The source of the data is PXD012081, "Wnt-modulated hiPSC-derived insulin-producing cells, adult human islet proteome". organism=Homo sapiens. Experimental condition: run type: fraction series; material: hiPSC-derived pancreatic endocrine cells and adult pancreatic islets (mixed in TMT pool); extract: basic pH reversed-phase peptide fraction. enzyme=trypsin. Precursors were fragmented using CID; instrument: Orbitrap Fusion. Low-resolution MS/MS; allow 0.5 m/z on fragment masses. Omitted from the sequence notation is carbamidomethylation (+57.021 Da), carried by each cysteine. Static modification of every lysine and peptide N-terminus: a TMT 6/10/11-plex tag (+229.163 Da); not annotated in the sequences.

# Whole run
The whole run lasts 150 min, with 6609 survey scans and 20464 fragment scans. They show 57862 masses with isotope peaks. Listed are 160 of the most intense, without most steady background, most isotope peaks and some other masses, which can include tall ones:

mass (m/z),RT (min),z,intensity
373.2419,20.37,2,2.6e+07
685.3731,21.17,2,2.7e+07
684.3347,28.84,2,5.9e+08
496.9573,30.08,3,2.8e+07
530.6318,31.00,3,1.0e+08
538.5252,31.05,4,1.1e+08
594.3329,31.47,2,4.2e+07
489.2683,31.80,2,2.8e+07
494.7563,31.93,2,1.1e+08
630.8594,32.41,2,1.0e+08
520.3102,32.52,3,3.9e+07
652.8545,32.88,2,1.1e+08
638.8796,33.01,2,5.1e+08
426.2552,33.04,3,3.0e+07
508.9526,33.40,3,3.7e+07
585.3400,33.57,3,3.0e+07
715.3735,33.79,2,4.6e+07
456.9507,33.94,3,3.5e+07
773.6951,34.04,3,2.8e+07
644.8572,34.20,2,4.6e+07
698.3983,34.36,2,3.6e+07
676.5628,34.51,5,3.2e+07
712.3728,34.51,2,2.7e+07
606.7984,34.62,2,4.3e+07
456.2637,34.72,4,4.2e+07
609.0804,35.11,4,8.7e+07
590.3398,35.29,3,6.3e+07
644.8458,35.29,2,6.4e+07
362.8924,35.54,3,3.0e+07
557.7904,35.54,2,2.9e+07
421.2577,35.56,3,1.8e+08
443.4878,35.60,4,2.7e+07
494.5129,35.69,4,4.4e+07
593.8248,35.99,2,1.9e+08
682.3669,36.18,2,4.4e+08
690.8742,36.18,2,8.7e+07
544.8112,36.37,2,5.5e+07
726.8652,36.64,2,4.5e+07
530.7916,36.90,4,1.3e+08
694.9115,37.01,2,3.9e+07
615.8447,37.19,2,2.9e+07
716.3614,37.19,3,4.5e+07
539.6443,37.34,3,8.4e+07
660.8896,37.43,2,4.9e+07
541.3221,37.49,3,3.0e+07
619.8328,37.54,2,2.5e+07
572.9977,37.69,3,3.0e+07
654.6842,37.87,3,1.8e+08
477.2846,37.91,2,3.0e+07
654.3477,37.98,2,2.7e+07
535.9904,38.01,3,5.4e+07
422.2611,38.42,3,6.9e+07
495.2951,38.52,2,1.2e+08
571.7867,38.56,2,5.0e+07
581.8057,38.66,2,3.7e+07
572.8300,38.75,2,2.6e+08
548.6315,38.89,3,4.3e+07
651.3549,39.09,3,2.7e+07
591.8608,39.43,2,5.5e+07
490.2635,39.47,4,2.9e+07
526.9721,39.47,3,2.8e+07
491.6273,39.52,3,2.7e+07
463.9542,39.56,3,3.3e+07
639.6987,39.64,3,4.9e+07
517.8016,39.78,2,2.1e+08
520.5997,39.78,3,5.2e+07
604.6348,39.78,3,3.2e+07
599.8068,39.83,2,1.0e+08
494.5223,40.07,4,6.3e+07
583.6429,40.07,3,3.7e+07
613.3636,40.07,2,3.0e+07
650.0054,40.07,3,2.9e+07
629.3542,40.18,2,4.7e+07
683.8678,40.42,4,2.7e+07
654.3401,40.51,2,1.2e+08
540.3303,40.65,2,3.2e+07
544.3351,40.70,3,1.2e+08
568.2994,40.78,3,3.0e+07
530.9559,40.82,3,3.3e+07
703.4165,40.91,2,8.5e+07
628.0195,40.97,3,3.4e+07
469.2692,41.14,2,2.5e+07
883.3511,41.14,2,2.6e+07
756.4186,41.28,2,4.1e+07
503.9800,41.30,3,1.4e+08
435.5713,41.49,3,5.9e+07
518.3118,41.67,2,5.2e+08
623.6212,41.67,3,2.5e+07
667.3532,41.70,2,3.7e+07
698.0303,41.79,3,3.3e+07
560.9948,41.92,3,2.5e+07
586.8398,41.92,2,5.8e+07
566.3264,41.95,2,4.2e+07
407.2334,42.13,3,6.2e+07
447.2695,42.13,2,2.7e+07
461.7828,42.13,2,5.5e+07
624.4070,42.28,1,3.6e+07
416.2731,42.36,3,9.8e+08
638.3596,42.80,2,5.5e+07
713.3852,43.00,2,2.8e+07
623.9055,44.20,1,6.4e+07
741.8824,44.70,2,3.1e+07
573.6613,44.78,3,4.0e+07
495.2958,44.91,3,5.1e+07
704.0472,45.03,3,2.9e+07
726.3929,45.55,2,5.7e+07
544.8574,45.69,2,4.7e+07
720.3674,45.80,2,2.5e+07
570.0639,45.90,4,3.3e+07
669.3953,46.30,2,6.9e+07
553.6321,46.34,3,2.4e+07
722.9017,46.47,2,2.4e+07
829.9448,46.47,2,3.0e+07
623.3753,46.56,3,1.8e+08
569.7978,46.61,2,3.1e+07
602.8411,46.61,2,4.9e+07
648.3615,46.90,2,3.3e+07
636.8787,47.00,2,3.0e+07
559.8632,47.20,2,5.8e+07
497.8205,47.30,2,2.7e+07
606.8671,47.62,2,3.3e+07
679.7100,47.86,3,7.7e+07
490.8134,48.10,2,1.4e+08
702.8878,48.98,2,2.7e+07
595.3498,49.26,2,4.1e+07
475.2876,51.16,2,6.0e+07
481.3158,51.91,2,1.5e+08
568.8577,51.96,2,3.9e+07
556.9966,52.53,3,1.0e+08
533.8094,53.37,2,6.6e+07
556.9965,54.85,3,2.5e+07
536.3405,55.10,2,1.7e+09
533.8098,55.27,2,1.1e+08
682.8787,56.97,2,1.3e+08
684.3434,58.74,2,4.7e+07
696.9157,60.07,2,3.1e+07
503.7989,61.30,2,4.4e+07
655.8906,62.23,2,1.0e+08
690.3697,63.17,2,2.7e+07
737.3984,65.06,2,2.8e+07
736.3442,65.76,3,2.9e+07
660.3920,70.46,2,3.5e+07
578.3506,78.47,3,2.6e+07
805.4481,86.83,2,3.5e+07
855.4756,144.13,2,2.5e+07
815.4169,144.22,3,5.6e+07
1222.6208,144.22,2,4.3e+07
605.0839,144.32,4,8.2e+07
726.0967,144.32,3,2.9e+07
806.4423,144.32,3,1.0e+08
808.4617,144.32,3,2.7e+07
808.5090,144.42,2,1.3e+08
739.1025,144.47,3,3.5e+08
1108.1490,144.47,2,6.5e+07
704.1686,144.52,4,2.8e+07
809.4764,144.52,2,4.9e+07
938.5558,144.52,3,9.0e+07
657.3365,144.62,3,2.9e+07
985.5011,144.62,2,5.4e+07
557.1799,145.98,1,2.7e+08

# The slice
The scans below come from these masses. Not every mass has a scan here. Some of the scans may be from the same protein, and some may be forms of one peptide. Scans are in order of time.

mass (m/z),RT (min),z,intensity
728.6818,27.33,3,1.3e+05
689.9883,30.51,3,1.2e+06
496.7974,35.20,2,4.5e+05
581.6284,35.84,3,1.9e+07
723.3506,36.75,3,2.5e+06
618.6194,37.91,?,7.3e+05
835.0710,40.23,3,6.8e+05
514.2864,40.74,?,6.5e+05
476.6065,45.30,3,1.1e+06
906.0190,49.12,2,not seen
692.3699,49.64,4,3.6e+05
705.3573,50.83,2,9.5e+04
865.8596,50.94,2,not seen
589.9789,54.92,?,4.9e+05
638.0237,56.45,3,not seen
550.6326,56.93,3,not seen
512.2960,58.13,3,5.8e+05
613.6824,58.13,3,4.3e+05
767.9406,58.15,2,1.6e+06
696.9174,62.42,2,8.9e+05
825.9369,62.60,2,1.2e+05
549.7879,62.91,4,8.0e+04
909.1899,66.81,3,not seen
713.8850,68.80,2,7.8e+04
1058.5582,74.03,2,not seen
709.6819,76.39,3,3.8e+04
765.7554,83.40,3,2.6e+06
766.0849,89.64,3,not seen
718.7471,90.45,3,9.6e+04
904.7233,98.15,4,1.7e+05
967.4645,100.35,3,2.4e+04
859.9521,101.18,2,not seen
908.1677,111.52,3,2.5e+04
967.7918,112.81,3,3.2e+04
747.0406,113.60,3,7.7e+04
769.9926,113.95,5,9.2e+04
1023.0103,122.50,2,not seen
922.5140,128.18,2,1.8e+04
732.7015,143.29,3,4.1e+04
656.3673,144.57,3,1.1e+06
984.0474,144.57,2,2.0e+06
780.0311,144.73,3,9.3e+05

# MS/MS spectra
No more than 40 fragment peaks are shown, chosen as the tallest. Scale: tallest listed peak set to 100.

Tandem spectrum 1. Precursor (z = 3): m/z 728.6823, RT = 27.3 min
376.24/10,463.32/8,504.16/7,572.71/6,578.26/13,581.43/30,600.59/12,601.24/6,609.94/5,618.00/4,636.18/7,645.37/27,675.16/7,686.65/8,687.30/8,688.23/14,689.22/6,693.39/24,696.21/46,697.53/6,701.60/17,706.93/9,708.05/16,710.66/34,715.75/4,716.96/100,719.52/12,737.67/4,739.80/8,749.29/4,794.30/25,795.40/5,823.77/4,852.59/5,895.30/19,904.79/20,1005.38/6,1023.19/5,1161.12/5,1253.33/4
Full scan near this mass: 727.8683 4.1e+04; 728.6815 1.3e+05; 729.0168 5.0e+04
Match: NCPSPM[Oxidation]QTGATTDDSK
ID confidence: 99%
Alternative assignments: none found
Ion assignments: b(11)++ (696.21), b(8)++ (581.43), b(10)++ (645.37), y(5) (794.30), y(4) (693.39), b(15)++ (904.79), y(6) (895.30), b(4) (688.23), y(3) (578.26), b(9)-H2O++ (600.59), y(1) (376.24), b(11)-H2O++ (686.65), y(2) (463.32), y(12)-H2O++ (739.80), b(10)-H2O++ (636.18), b(2) (504.16), b(4) iso1 (689.22), b(3) (601.24), y(5) iso1 (795.40), b(9)++ (609.94), y(12)++ (749.29)

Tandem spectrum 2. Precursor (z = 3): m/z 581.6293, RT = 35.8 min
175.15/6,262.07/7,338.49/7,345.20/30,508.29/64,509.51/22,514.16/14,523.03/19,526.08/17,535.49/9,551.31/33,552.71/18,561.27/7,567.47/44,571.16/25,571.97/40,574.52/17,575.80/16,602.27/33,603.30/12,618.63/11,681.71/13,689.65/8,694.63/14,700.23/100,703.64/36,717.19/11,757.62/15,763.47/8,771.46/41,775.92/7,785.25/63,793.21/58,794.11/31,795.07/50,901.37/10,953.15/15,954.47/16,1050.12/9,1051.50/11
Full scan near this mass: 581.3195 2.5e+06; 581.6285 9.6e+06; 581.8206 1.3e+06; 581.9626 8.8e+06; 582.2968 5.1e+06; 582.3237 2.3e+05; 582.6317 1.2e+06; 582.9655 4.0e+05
Match: DYAPPPRDYTYR
ID confidence: 95%
Alternative assignments: none found
Ion assignments: y(11)++ (700.23), b(2) (508.29), b(11)++ (785.25), b(10)++ (703.64), y(4) (602.27), a(3) (551.31), b(1) (345.20), b(8)++ (571.16), prec-H2O+++ (575.80), b(10)-H2O++ (694.63), b(7)++ (514.16), y(4) iso1 (603.30), y(10)++ (618.63), y(5) (717.19), b(3)-H2O (561.27), b(11)-H2O++ (775.92), y(1) (175.15)

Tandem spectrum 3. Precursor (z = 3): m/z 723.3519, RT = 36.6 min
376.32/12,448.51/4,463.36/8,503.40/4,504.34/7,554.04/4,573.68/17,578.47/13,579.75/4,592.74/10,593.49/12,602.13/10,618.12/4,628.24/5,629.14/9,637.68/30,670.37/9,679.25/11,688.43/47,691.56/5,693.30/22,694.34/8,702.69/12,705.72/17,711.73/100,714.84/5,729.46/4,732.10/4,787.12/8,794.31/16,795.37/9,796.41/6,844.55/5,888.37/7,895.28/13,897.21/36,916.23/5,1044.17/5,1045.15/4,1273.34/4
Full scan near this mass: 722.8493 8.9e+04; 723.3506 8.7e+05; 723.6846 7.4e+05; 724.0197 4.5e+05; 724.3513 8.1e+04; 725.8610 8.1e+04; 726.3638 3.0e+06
Against scan 1, the neutral mass is about 15.99 Da lighter. The peaks in common include scan 1's b(2), b(4), y(1), y(2), y(3), y(4), y(5) and y(6). Moved by the same mass, divided by the ion's charge: that scan's b(8)++ to 573.68, b(9)++ to 602.13, b(10)++ to 637.68, b(15)++ to 897.21.
Match: NCPSPMQTGATTDDSK
ID confidence: 99%
Alternative assignments: none found
Ion assignments: b(4) (688.43), b(15)++ (897.21), b(10)++ (637.68), y(4) (693.30), b(8)++ (573.68), y(5) (794.31), y(3) (578.47), y(6) (895.28), y(1) (376.32), b(9)-H2O++ (592.74), b(9)++ (602.13), b(4)-H2O (670.37), y(5) iso1 (795.37), y(2) (463.36), b(13)-H2O++ (787.12), y(4) iso1 (694.34), b(2) (504.34), b(10)-H2O++ (628.24), b(14)-H2O++ (844.55), y(12)-H2O++ (732.10), y(9)-H2O++ (554.04), b(12)-H2O++ (729.46), y(6)++ (448.51), y(8)-H2O++ (503.40)

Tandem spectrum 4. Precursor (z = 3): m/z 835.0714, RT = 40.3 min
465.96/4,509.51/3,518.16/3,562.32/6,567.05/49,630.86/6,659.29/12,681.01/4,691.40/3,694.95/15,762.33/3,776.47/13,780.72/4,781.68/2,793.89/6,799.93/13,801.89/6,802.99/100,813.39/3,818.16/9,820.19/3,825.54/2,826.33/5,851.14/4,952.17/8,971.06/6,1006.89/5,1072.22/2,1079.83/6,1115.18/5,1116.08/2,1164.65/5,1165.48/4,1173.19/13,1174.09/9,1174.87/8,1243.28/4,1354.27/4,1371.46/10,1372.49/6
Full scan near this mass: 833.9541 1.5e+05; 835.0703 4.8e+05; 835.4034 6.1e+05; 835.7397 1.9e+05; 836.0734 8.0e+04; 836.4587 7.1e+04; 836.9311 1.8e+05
Match: DVKESDQGAYTCEAMNAR
ID confidence: 99%
Alternative assignments: none found
Ion assignments: b(6)++ (567.05), b(9)++ (694.95), b(10)++ (776.47), b(8)++ (659.29), y(12) (1371.46), b(11)-H2O++ (818.16), y(8) (952.17), y(5) (562.32), y(17)++ (1079.83), b(7)++ (630.86), y(12) iso1 (1372.49), b(14)++ (1006.89), y(9) (1115.18), y(11) (1243.28), y(7) (851.14), y(6) (691.40), y(9) iso1 (1116.08)

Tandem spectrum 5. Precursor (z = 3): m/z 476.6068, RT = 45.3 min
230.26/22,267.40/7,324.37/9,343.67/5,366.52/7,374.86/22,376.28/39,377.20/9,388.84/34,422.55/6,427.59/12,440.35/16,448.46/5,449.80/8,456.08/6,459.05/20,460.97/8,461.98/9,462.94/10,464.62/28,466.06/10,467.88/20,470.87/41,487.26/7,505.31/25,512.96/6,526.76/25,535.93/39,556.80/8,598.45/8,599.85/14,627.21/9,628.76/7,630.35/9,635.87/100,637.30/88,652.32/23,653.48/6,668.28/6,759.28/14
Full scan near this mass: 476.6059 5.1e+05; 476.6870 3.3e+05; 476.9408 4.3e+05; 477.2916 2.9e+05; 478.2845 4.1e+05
Match: FRNEFEK
ID confidence: 99%
Alternative assignments: none found
Ion assignments: prec-H2O+++ (470.87), y(1) (376.28), b(4)++ (388.84), y(2) (505.31), b(6)++ or y(6)++ (526.76), y(3) (652.32), b(3)++ (324.37), b(3)-NH3 (630.35), b(2)++ (267.40), y(2)-H2O (487.26), y(3) iso1 (653.48), y(5)++ (448.46)

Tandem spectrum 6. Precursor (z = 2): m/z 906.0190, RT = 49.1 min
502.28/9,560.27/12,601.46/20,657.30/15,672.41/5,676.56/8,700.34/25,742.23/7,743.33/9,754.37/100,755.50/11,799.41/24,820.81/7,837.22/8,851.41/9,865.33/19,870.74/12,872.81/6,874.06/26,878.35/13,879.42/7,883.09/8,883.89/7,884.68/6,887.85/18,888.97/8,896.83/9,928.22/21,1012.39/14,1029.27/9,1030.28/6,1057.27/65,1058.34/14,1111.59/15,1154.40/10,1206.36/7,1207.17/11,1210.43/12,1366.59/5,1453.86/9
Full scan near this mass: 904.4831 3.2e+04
Match: QSGVVVEEPPPSK
ID confidence: 99%
Alternative assignments: none found
Ion assignments: y(5) (754.37), b(8) (1057.27), b(5) (700.34), b(6) (799.41), b(7) (928.22), b(4) (601.46), y(6)-H2O (865.33), y(4) (657.30), y(8) (1111.59), b(8) iso1 (1058.34), y(7) (1012.39), y(9) (1210.43), y(3) (560.27), y(5) iso1 (755.50), b(9) (1154.40), b(3) (502.28), y(12) (1453.86), prec-H2O++ (896.83), a(5) (672.41), y(11) (1366.59)

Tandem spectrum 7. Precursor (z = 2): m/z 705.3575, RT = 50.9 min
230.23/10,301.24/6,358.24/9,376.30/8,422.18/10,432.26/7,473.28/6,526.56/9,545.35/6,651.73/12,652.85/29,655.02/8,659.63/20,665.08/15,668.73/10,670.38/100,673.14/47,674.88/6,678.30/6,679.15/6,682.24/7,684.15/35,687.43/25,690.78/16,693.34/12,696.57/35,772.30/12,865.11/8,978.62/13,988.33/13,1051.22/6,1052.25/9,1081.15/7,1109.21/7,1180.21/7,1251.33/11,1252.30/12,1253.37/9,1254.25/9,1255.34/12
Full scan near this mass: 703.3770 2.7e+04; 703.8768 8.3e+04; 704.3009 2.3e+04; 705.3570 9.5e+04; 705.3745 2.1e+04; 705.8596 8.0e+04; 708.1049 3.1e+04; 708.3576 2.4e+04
Match: AMLNISESCR
ID confidence: 99%
Alternative assignments: none found
Ion assignments: prec-H2O++ (696.57), b(4) (659.63), b(7) (988.33), y(8) (978.62), b(5) (772.30), y(3) (422.18), y(6)++ (376.30), b(2) (432.26), b(1) (301.24), b(3) (545.35)

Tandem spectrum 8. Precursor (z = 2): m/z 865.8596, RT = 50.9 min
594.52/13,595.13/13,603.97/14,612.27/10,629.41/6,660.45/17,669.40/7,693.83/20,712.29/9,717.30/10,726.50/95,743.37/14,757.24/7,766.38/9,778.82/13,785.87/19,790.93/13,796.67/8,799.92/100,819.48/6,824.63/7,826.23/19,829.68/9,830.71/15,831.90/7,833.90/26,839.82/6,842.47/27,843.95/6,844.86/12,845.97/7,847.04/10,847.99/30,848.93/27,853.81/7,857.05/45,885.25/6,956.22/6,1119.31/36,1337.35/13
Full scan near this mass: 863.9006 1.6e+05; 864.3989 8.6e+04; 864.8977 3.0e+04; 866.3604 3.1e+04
Match: GGHMDDGGYSMNFN
ID confidence: 99%
Alternative assignments: none found
Ion assignments: b(13)++ (799.92), b(12)++ (726.50), prec-H2O++ (857.05), y(10) (1119.31), b(6) (842.47), b(10)++ (603.97), b(11) (1337.35), b(4) or y(5) (612.27), b(11)++ (669.40), y(6)-H2O (757.24), b(8) (956.22)

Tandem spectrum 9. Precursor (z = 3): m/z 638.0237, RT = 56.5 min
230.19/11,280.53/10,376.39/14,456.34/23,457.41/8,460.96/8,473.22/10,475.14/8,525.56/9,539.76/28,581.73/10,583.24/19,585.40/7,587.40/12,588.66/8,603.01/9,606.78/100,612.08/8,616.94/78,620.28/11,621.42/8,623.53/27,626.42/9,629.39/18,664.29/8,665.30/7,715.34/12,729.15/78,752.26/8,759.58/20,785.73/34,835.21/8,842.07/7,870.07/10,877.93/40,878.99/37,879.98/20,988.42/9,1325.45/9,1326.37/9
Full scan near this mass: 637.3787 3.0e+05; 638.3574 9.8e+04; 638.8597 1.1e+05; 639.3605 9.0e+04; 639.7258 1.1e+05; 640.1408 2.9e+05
Match: KPTYESYELPAR
ID confidence: 99%
Alternative assignments: none found
Ion assignments: b(8)++ (729.15), b(9)++ or b(3) (785.73), b(5)++ (539.76), y(4) (456.34), b(6)++ (583.24), b(1) (587.40), y(11) iso1 (1326.37), y(11) (1325.45), b(7)++ (664.29), y(4) iso1 (457.41), b(4)++ (475.14), y(5) (585.40)

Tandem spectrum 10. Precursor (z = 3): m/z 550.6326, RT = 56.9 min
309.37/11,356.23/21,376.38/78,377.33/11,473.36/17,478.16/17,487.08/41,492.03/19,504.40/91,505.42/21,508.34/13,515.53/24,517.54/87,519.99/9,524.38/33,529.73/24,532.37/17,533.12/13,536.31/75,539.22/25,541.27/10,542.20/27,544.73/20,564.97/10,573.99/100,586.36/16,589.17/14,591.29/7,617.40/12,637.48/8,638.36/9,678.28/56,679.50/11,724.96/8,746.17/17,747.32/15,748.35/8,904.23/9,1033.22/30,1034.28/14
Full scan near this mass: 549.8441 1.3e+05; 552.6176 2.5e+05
Match: SEMTPEELQK
ID confidence: 99%
Alternative assignments: none found
Ion assignments: b(8)++ (573.99), y(2) (504.40), b(7)++ (517.54), y(1) (376.38), b(4) (678.28), y(6)++ (487.08), y(2) iso1 (505.42), prec-H2O+++ (544.73), y(4) (746.17), b(7)-H2O++ (508.34), y(3) (617.40), y(3)++ (309.37), y(1) iso1 (377.33), b(8)-H2O++ (564.97), b(6) (904.23)

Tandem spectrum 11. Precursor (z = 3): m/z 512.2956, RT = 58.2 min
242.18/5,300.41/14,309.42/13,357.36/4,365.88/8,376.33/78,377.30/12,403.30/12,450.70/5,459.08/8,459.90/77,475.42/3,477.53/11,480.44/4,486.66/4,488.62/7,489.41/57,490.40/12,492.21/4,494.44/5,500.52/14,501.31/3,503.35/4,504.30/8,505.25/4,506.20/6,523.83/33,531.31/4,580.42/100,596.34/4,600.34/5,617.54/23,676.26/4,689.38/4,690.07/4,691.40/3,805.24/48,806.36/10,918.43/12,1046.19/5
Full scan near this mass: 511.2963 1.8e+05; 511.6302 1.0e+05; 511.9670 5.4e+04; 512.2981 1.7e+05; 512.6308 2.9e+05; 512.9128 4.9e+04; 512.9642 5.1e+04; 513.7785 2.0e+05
Match: TSEEELQLK
ID confidence: 99%
Alternative assignments: none found
Ion assignments: b(8)++ (580.42), y(1) (376.33), b(6)++ (459.90), y(2) (489.41), b(5) (805.24), b(7)++ (523.83), y(3) (617.54), y(3)++ (309.42), b(6) (918.43), b(5)++ (403.30), y(2) iso1 (490.40), y(1) iso1 (377.30), b(5) iso1 (806.36), y(4)++ (365.88), y(3)-NH3 (600.34), b(6)-H2O++ (450.70), b(4) (676.26)

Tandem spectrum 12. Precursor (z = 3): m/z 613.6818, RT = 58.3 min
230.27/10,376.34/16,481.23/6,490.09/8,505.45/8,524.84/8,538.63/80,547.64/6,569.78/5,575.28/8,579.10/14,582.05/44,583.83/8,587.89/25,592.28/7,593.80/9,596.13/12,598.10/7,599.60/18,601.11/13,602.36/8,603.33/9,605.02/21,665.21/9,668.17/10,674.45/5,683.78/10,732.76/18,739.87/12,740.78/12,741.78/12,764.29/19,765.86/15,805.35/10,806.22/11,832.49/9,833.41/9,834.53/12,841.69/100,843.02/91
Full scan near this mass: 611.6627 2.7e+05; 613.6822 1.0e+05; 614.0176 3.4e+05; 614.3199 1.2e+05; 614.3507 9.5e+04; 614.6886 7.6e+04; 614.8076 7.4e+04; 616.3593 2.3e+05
Match: MLEKDVCEK
ID confidence: 99%
Alternative assignments: none found
Ion assignments: b(5)++ (538.63), b(6)++ (587.89), y(4) (764.29), b(8)++ (732.76), y(1) (376.34), y(8)++ (739.87), y(7)++ (683.78), b(7)++ (668.17), y(3) (665.21), b(3) (603.33), a(3) (575.28), y(2) (505.45), b(4)++ (481.23), y(7)-H2O++ (674.45)

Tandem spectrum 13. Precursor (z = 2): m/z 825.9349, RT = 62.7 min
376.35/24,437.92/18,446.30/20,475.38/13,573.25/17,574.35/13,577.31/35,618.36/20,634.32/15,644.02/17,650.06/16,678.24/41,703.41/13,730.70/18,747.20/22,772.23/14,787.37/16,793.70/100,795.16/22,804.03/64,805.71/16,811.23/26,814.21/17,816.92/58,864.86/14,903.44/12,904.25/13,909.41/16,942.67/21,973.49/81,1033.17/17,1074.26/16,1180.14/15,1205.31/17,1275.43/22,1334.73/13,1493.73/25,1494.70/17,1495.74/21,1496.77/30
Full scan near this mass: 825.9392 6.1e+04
Relative to scan 10, the neutral mass is about 0.98 Da heavier. Recurring here: that scan's b(4), b(6) and y(1).
Match: SEMTPEELQ[Deamidated]K
ID confidence: 98%
Alternative assignments: none found
Ion assignments: y(6) (973.49), prec-H2O++ (816.92), b(4) (678.24), b(3) (577.31), y(1) (376.35), y(4) (747.20), b(9) (1275.43), b(2) (446.30), y(3) (618.36), b(7) (1033.17), y(9) (1334.73), b(6) (904.25)

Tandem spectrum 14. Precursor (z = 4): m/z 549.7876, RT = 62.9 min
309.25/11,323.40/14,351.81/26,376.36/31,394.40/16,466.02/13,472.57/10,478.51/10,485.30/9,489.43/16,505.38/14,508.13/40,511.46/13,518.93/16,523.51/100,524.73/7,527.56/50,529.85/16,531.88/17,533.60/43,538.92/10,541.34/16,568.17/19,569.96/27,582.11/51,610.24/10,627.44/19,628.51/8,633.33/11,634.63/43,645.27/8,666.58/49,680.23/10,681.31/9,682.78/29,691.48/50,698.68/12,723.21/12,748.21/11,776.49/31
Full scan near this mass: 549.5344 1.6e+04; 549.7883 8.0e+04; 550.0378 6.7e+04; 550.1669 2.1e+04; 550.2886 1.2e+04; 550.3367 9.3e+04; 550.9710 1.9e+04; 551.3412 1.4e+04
Match: MFHGIQDYEENKAR
ID confidence: 90%
Alternative assignments: none found
Ion assignments: y(9)++ (691.48), b(2) (508.13), y(11)++ (776.49), y(7)++ (569.96), b(4)++ (351.81), y(8)++ or b(3)-H2O (627.44), b(7)++ (529.85), b(3)++ (323.40), y(10)++ (748.21), b(3) (645.27)

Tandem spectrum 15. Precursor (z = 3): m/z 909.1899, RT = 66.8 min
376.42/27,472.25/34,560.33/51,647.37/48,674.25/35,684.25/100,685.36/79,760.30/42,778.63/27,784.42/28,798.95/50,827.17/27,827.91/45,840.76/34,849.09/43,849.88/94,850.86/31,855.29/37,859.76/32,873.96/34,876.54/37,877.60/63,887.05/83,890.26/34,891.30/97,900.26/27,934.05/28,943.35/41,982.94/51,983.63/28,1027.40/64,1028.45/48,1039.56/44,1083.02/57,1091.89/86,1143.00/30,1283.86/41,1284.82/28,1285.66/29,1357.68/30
Match: QNAPPKGTDTQTPAVLSPSK via the M+1 peak
ID confidence: 99%
Alternative assignments: none found
Ion assignments: b(12)++ (849.88), y(17)++ (1091.89), b(17)++ (1083.02), b(15)++ (982.94), y(3) (560.33), b(11)++ (798.95), y(4) (647.37), b(16)++ (1039.56), b(2) (472.25), y(11) (1357.68), y(1) (376.42), y(13)-H2O++ (778.63)

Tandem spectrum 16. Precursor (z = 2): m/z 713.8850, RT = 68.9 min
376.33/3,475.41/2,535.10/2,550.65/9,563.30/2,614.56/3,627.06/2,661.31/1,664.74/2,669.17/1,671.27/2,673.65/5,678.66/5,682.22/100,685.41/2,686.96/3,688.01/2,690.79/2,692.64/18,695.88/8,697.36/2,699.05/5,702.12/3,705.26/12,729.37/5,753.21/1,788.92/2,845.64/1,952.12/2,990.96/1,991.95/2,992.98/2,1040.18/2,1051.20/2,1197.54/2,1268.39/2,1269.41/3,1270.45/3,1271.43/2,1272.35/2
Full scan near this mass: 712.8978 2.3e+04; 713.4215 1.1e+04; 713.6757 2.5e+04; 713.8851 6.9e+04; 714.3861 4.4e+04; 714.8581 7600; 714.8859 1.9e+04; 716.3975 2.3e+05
Match: MNLM[Oxidation]NMAK
ID confidence: 65%
Alternative assignments: M[Oxidation]NLMNMAK - 10%; MNLMNM[Oxidation]AK - 10%
Ion assignments for the first candidate: y(4) (692.64), prec-H2O++ (705.26), y(1) (376.33)

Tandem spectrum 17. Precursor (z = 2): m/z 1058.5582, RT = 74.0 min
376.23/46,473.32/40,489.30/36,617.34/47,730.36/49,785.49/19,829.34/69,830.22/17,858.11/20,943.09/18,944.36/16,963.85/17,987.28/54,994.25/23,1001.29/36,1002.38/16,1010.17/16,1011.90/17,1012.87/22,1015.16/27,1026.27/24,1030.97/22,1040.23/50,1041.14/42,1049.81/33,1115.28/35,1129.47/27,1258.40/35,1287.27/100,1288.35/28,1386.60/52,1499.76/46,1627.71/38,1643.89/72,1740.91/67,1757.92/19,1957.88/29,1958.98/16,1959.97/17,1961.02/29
Match: ENPCQEQGDVIQIK
ID confidence: 99%
Alternative assignments: none found
Ion assignments: b(9) (1287.27), y(12) (1643.89), y(5) (829.34), b(13) (1740.91), b(6) (987.28), y(10) or b(10) (1386.60), y(4) or b(4) (730.36), y(3) (617.34), b(11) (1499.76), y(1) (376.23), b(2) (473.32), b(12) (1627.71), y(2) (489.30), y(7) (1001.29), b(7) (1115.28), y(9) (1258.40), prec-H2O++ (1049.81), b(9) iso1 (1288.35), y(8) (1129.47), b(5) (858.11), y(13) (1757.92), y(5) iso1 (830.22), y(7) iso1 (1002.38), y(6) (944.36)

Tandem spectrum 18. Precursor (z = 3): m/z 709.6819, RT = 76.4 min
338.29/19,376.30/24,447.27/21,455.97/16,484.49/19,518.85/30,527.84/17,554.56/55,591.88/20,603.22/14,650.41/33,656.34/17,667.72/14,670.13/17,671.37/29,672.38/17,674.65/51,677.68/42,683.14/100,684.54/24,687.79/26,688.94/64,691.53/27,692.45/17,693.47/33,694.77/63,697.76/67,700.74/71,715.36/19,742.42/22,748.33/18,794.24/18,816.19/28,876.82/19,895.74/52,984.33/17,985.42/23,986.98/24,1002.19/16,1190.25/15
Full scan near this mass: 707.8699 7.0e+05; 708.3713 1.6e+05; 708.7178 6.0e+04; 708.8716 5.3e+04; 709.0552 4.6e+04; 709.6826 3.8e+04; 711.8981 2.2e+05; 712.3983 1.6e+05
Match: APGGDDPAGSAGETPGWLSR
ID confidence: 60%
Alternative assignments: none found
Ion assignments: b(14)-H2O++ (697.76), b(11)-H2O++ (554.56), y(14)++ (693.47), b(10)-H2O++ (518.85), y(7) (816.19), y(14)-H2O++ (684.54), y(9)-NH3 (985.42), b(6) (742.42), b(12)++ (591.88), b(17)++ (876.82), y(6) (715.36), b(13)++ (656.34), b(10)++ (527.84), b(8)++ (455.97)

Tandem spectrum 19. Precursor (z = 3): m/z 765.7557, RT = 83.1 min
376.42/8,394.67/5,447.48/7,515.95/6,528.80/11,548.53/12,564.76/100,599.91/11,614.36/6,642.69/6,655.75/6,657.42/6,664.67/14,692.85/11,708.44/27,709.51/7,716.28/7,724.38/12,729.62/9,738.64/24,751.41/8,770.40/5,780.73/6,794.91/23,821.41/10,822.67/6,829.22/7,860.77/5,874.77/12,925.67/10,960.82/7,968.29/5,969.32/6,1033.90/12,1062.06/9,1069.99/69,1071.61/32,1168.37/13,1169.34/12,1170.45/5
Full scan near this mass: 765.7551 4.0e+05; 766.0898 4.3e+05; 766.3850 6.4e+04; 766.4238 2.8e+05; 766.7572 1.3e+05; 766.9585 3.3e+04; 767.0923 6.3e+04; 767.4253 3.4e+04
Match: SQSVRPGADVTFICTAK
ID confidence: 99%
Alternative assignments: none found
Ion assignments: b(9)++ (564.76), y(7) (1069.99), y(4) (708.44), b(13)++ (794.91), b(11)++ (664.67), b(14)++ (874.77), y(3) (548.53), y(5) (821.41), y(1) (376.42), y(2) (447.48), y(4) iso1 (709.51), b(16)++ (960.82), y(9)++ (642.69)

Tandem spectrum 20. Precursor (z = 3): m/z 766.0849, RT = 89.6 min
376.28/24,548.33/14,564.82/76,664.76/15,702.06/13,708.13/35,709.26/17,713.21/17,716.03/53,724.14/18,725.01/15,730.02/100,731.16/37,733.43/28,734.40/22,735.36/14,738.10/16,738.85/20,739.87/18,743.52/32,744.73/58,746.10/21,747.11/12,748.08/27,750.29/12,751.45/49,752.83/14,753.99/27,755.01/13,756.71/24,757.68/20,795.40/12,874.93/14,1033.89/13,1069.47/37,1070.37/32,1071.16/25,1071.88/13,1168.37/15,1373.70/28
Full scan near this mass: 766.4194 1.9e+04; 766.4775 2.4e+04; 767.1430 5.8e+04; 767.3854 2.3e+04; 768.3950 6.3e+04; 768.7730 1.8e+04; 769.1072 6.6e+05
Relative to scan 19, the neutral mass is about 0.99 Da heavier. Recurring here: that scan's b(9)++, b(11)++, b(13)++, b(14)++, y(1), y(3) and y(4).
Match: SQ[Deamidated]SVRPGADVTFICTAK
ID confidence: 85%
Alternative assignments: none found
Ion assignments: b(9)++ (564.82), y(7) (1069.47), y(4) (708.13), y(1) (376.28), b(12)++ (738.85), y(4) iso1 (709.26), y(8) (1168.37), b(11)++ (664.76), y(3) (548.33), b(14)++ (874.93), b(13)++ (795.40)

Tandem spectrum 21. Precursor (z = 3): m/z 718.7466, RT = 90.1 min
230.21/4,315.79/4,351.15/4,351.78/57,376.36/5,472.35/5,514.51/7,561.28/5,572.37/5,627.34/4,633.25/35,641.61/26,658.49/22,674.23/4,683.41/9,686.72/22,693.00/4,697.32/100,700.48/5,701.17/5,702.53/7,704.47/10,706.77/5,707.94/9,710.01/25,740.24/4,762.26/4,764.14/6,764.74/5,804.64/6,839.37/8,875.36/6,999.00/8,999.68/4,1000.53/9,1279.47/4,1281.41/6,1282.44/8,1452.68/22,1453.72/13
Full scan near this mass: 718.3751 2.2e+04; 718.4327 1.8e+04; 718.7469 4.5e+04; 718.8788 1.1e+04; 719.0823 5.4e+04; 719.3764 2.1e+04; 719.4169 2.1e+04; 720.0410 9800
Match: KDPSGLSGDVLINGAPR
ID confidence: 90%
Alternative assignments: none found
Ion assignments: b(2)++ (351.78), b(9)++ (658.49), y(15) (1452.68), y(15) iso1 (1453.72), b(10)++ (707.94), y(8) (839.37), y(5) (514.51), b(2) (702.53), b(11)++ (764.74), b(5)++ (472.35), b(7)++ (572.37), y(7) (740.24), y(6) (627.34)

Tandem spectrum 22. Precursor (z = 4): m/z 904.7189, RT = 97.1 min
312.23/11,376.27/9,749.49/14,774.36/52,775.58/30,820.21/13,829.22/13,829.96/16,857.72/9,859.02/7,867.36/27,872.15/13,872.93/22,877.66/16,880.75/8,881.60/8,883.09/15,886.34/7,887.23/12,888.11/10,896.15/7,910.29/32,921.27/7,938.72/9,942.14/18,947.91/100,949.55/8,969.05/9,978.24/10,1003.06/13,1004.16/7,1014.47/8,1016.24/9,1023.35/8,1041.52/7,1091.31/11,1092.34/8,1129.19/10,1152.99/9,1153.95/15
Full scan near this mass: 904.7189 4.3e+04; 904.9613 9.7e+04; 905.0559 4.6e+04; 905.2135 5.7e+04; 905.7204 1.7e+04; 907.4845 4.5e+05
Match: TGSVTTTYCCNQDHCNKIELPTTVK via the M+1 peak
ID confidence: 70%
Alternative assignments: none found
Ion assignments: b(20)+++ (947.91), y(5) (774.36), b(19)+++ (910.29), b(18)+++ (867.36), y(6) (887.23), y(1) (376.27), y(12)++ (949.55), y(21)+++ (1014.47)

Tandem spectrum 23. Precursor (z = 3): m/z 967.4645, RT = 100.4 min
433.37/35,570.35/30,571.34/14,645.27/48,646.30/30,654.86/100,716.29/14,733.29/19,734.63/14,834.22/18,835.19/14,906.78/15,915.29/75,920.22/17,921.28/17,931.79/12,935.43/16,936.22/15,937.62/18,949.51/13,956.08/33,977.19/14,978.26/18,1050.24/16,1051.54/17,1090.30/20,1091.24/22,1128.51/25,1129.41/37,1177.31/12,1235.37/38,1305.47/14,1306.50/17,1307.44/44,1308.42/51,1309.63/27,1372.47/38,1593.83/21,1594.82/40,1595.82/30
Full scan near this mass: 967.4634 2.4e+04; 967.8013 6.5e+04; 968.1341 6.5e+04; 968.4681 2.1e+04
Match: NWDAGFGLSGASSNPCSETYHGK
ID confidence: 99%
Alternative assignments: none found
Ion assignments: b(3) (645.27), y(9) (1307.44), y(2) (433.37), y(3) (570.35), y(20)++ (1128.51), b(14) (1593.83), b(8) (1090.30), y(4) (733.29), y(13)++ or y(5) (834.22), b(6) (920.22), y(3) iso1 (571.34), b(7) (977.19), b(4) (716.29), b(11) (1305.47), a(7) (949.51)

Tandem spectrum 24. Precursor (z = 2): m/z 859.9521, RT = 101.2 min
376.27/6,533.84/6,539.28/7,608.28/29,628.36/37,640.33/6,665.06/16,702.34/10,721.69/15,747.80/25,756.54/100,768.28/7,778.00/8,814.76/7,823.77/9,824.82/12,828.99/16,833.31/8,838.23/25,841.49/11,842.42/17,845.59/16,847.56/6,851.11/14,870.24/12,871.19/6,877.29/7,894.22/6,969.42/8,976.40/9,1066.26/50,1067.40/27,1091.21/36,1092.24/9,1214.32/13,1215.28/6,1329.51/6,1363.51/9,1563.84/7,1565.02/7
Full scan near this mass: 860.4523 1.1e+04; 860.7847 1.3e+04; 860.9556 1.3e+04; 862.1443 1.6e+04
Match: CTQEEVDLNLLR
ID confidence: 90%
Alternative assignments: none found
Ion assignments: y(5) (628.36), b(7) (1091.21), y(7) (842.42), prec-H2O++ (851.11), b(6) (976.40), b(7) iso1 (1092.24), b(5) (877.29), y(11) (1329.51)

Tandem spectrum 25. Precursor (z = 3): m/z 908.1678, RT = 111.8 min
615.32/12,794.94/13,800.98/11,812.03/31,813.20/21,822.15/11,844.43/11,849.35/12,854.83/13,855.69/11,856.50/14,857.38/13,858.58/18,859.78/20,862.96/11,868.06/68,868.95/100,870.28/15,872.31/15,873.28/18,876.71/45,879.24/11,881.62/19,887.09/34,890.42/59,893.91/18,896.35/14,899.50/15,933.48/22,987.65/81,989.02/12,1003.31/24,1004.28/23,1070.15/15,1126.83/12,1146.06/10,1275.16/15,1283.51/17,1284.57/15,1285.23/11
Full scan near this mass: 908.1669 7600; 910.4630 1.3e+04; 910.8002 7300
Match: LQIASDENYKDPTN[Deamidated]LQGK
ID confidence: 50%
Alternative assignments: LQIASDENYKDPTNLQ[Deamidated]GK - 35%
Ion assignments for the first candidate: y(11)++ or b(11)++ (868.95), y(7) (987.65), y(6) (890.42), y(10)++ (812.03), y(12)++ (933.48), y(15)++ (1070.15), y(16)++ (1126.83), b(16)++ (1146.06)

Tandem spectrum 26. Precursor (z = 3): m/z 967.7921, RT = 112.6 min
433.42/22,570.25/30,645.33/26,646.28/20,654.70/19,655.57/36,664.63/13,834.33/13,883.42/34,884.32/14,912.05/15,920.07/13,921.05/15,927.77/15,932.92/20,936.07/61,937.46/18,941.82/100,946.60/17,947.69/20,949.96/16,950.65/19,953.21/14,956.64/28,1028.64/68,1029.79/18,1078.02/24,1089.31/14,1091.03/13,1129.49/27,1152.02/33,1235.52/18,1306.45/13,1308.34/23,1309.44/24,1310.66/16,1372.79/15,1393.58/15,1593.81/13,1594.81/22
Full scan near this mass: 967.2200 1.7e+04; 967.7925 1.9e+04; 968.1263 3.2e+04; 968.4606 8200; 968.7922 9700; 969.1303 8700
Match: N[Deamidated]WDAGFGLSGASSNPCSETYHGK
ID confidence: 10%
Alternative assignments: NWDAGFGLSGASSNPCSETYHGK via the M+1 peak - 10%; NWDAGFGLSGASSN[Deamidated]PCSETYHGK - 5%
Ion assignments for the first candidate: y(3) (570.25), y(2) (433.42), b(14) (1594.81), b(10) (1235.52), b(12) (1393.58), y(5) or y(13)++ (834.33), b(11) (1306.45)

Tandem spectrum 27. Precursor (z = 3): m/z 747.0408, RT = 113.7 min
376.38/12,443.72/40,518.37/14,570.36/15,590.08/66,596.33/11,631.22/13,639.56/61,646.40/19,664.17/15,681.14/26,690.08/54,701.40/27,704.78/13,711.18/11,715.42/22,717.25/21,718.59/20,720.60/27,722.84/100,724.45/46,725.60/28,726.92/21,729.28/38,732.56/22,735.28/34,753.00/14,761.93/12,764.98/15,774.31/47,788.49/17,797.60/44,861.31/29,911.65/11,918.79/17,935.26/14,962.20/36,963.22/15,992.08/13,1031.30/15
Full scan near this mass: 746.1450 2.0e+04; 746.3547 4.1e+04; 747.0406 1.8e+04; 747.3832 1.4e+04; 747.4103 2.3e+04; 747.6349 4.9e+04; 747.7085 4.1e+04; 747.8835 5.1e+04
Match: ASEALSFNEVTSGAQDDLR
ID confidence: 99%
Alternative assignments: none found
Ion assignments: b(9)++ (590.08), b(10)++ (639.56), b(11)++ (690.08), y(7) (774.31), b(12)-H2O++ (724.45), b(14)++ (797.60), y(9) (962.20), y(8) (861.31), b(5) (701.40), y(6) (717.25), y(5) (646.40), b(6) or b(14)-H2O++ (788.49), b(16)++ (918.79), y(9) iso1 (963.22), y(4) (518.37), b(13)-H2O++ (753.00), b(7) (935.26), b(13)++ (761.93)

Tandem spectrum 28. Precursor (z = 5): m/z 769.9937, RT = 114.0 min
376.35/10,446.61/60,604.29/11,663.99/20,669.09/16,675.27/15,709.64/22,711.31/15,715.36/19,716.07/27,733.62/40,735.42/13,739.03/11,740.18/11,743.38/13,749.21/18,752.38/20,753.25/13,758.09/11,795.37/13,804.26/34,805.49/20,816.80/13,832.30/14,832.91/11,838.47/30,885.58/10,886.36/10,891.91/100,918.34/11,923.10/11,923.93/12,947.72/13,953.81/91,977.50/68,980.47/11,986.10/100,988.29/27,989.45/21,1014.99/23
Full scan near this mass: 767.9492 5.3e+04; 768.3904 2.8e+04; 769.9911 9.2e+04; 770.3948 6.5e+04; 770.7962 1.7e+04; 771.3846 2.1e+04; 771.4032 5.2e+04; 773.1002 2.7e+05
Match: YPNAELAWCQEEHKNQGYYDYVKPR
ID confidence: 99%
Alternative assignments: none found
Ion assignments: b(20)+++ or y(12)-H2O++ (986.10), y(18)+++ (953.81), y(19)+++ (977.50), b(5) (804.26), b(7) (988.29), y(20)+++ (1014.99), y(13)+++ (709.64), b(7) iso1 (989.45), y(4)-NH3 (711.31), b(4) (675.27), b(3) (604.29)

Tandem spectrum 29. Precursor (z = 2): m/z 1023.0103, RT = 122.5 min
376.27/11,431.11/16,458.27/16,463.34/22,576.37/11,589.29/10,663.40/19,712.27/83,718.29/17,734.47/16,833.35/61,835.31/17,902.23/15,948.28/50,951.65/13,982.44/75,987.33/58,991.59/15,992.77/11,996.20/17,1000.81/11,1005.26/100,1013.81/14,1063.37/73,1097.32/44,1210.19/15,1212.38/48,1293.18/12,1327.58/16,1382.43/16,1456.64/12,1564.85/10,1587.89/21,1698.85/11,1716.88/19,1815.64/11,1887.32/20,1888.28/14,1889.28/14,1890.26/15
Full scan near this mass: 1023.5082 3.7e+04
Match: VEMEDDDFTASLSK
ID confidence: 99%
Alternative assignments: none found
Ion assignments: y(7) (982.44), b(7) (1063.37), b(5) (833.35), b(6) (948.28), y(9) (1212.38), y(8) (1097.32), y(2) (463.34), y(12) (1587.89), y(13) (1716.88), y(4) (663.40), y(6) (835.31), b(4) (718.29), b(2) (458.27), y(10) (1327.58), b(10) (1382.43), y(5) (734.47), b(8) (1210.19), prec-H2O++ (1013.81), y(11) (1456.64), y(1) (376.27), y(3) (576.37), y(13)-H2O (1698.85), b(3) (589.29)

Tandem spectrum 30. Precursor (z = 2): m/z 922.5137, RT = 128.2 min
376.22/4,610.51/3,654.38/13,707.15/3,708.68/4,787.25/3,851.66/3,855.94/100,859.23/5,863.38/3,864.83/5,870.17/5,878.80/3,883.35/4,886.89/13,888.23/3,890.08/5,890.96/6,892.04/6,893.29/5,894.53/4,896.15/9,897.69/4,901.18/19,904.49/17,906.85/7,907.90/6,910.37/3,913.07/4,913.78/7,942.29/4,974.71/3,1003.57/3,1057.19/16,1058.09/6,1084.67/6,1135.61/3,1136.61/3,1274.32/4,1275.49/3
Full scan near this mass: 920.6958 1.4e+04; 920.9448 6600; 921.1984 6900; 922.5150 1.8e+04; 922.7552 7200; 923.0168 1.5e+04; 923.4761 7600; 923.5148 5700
Match: NLICYAGYVANK
ID confidence: 90%
Alternative assignments: none found
Ion assignments: b(5) (893.29), y(1) (376.22), b(7)-H2O (1003.57)

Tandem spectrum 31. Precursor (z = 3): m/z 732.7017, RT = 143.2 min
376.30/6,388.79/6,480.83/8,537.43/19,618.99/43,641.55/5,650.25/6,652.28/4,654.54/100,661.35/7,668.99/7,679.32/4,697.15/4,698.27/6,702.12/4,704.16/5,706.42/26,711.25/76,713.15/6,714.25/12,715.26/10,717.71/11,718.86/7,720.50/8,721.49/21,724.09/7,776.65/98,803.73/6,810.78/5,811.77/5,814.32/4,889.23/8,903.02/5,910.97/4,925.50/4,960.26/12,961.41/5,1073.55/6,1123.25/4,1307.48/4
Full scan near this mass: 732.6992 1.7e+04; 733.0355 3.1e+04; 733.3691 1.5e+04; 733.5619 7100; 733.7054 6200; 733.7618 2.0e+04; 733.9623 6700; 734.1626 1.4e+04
Match: VEMENQIYAIPEDIM[Oxidation]R
ID confidence: 90%
Alternative assignments: none found
Ion assignments: b(9)++ (654.54), y(6) (776.65), b(10)++ (711.25), y(10)++ or b(8)++ (618.99), b(7)++ (537.43), y(8) or b(6) (960.26), y(8)++ (480.83), y(7) (889.23), y(5)-H2O (661.35), y(6)++ (388.79), b(7) (1073.55), b(9) (1307.48), b(5)-H2O (814.32), y(15)-H2O++ (925.50), y(5) (679.32)

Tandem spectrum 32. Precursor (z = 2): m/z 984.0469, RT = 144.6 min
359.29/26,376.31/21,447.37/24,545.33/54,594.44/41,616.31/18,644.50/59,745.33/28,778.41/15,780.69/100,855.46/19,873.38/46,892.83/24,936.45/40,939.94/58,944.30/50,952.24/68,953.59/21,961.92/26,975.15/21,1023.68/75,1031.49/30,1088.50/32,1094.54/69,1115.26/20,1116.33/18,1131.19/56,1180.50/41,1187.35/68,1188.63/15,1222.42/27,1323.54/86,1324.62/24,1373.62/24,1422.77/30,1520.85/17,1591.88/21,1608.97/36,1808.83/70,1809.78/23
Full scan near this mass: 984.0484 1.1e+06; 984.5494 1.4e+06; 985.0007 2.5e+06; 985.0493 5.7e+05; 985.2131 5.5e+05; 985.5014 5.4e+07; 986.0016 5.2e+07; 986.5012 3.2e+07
Match: EWVTQASGVWFAK
ID confidence: 99%
Alternative assignments: none found
Ion assignments: y(4) (780.69), y(10) (1323.54), y(7) (1023.68), y(8) (1094.54), b(9) (1187.35), b(3) (644.50), b(2) (545.33), b(6) (944.30), b(5) (873.38), y(3) (594.44), y(6) (936.45), y(12) (1608.97), b(8) (1088.50), y(11) (1422.77), b(7) (1031.49), b(4) (745.33), y(9) (1222.42), b(1) (359.29), b(10) (1373.62), y(10) iso1 (1324.62), y(2) (447.37), y(1) (376.31), prec-H2O++ (975.15), b(12) or y(12)-NH3 (1591.88), b(5)-H2O (855.46), a(3) (616.31), b(11) (1520.85)

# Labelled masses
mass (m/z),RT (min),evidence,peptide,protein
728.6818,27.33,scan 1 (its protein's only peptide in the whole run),NCPSPM[Oxidation]QTGATTDDSK,ELAVL4 (rests on one peptide)
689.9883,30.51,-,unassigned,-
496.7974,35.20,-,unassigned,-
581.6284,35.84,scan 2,DYAPPPRDYTYR,RBMX (or a close relative)
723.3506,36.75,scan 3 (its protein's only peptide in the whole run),NCPSPMQTGATTDDSK,ELAVL4 (rests on one peptide)
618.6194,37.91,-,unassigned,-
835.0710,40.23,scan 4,DVKESDQGAYTCEAMNAR,HSPG2
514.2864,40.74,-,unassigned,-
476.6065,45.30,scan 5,FRNEFEK,PHYH
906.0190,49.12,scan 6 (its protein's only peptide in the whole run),QSGVVVEEPPPSK,CDK12 (rests on one peptide)
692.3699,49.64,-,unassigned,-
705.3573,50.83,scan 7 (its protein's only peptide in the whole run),AMLNISESCR,VPS13B (rests on one peptide)
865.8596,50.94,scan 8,GGHMDDGGYSMNFN,RBMX (or a close relative)
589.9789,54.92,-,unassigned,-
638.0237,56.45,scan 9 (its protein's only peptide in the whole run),KPTYESYELPAR,ATP7A (rests on one peptide)
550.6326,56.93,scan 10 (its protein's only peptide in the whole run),SEMTPEELQK,SNRPD2 (rests on one peptide)
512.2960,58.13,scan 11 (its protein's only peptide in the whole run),TSEEELQLK,ALG6 (rests on one peptide)
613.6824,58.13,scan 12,MLEKDVCEK,RUFY3
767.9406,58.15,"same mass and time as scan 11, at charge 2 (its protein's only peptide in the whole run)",TSEEELQLK,ALG6 (rests on one peptide)
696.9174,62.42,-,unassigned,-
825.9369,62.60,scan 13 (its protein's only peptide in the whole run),SEMTPEELQ[Deamidated]K,SNRPD2 (rests on one peptide)
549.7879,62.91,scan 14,MFHGIQDYEENKAR,PHYH
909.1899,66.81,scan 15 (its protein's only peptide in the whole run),QNAPPKGTDTQTPAVLSPSK via the M+1 peak,NOP2 (rests on one peptide)
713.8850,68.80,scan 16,MNLM[Oxidation]NMAK (site uncertain),RUFY3
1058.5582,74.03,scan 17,ENPCQEQGDVIQIK,NELFA
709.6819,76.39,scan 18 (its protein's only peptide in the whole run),APGGDDPAGSAGETPGWLSR (uncertain),"SLC18B1, if the peptide is right (rests on one peptide)"
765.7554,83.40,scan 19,SQSVRPGADVTFICTAK,HSPG2
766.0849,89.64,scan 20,SQ[Deamidated]SVRPGADVTFICTAK,HSPG2
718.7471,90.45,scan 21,KDPSGLSGDVLINGAPR,ABCG2
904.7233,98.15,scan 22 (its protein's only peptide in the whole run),TGSVTTTYCCNQDHCNKIELPTTVK via the M+1 peak (uncertain),"TGFBR1, if the peptide is right (rests on one peptide)"
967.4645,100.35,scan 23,NWDAGFGLSGASSNPCSETYHGK,CPA1
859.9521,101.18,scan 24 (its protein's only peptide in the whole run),CTQEEVDLNLLR,FREM1 (rests on one peptide)
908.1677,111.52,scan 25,LQIASDENYKDPTN[Deamidated]LQGK (site uncertain),SPTAN1
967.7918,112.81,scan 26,N[Deamidated]WDAGFGLSGASSNPCSETYHGK (only a guess),"CPA1, if the peptide is right"
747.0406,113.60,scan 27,ASEALSFNEVTSGAQDDLR,SPG7
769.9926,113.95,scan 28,YPNAELAWCQEEHKNQGYYDYVKPR,OGDH
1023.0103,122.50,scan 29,VEMEDDDFTASLSK,CACNA2D1
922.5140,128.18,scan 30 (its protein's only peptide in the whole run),NLICYAGYVANK,THAP9 (rests on one peptide)
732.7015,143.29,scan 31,VEMENQIYAIPEDIM[Oxidation]R,HK2
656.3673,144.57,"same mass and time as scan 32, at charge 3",EWVTQASGVWFAK,CPA1
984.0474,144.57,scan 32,EWVTQASGVWFAK,CPA1
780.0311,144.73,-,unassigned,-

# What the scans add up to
- Scans 2 and 8: 2 peptides of RNA-binding motif protein, X chromosome (RBMX, P38159). These scans cover residues 126-139 and 233-244 of its 391 residues. Each could also come from a close relative.
- Scans 4, 19 and 20: 2 peptides of Basement membrane-specific heparan sulfate proteoglycan core protein (HSPG2, P98160). These scans cover residues 468-485 and 1780-1796 of its 4391 residues.
- Scans 5 and 14: 2 peptides of Phytanoyl-CoA dioxygenase, peroxisomal (PHYH, O14832). These scans cover residues 81-87 and 232-245 of its 338 residues.
- Scans 12 and 16: 2 peptides of Protein RUFY3 (RUFY3, Q7L099). These scans cover residues 70-77 and 379-387 of its 469 residues.
- Scans 23 and 32: 2 peptides of Carboxypeptidase A1 (CPA1, P15085). These scans cover residues 182-194 and 256-278 of its 419 residues. Scan 26 may belong here too.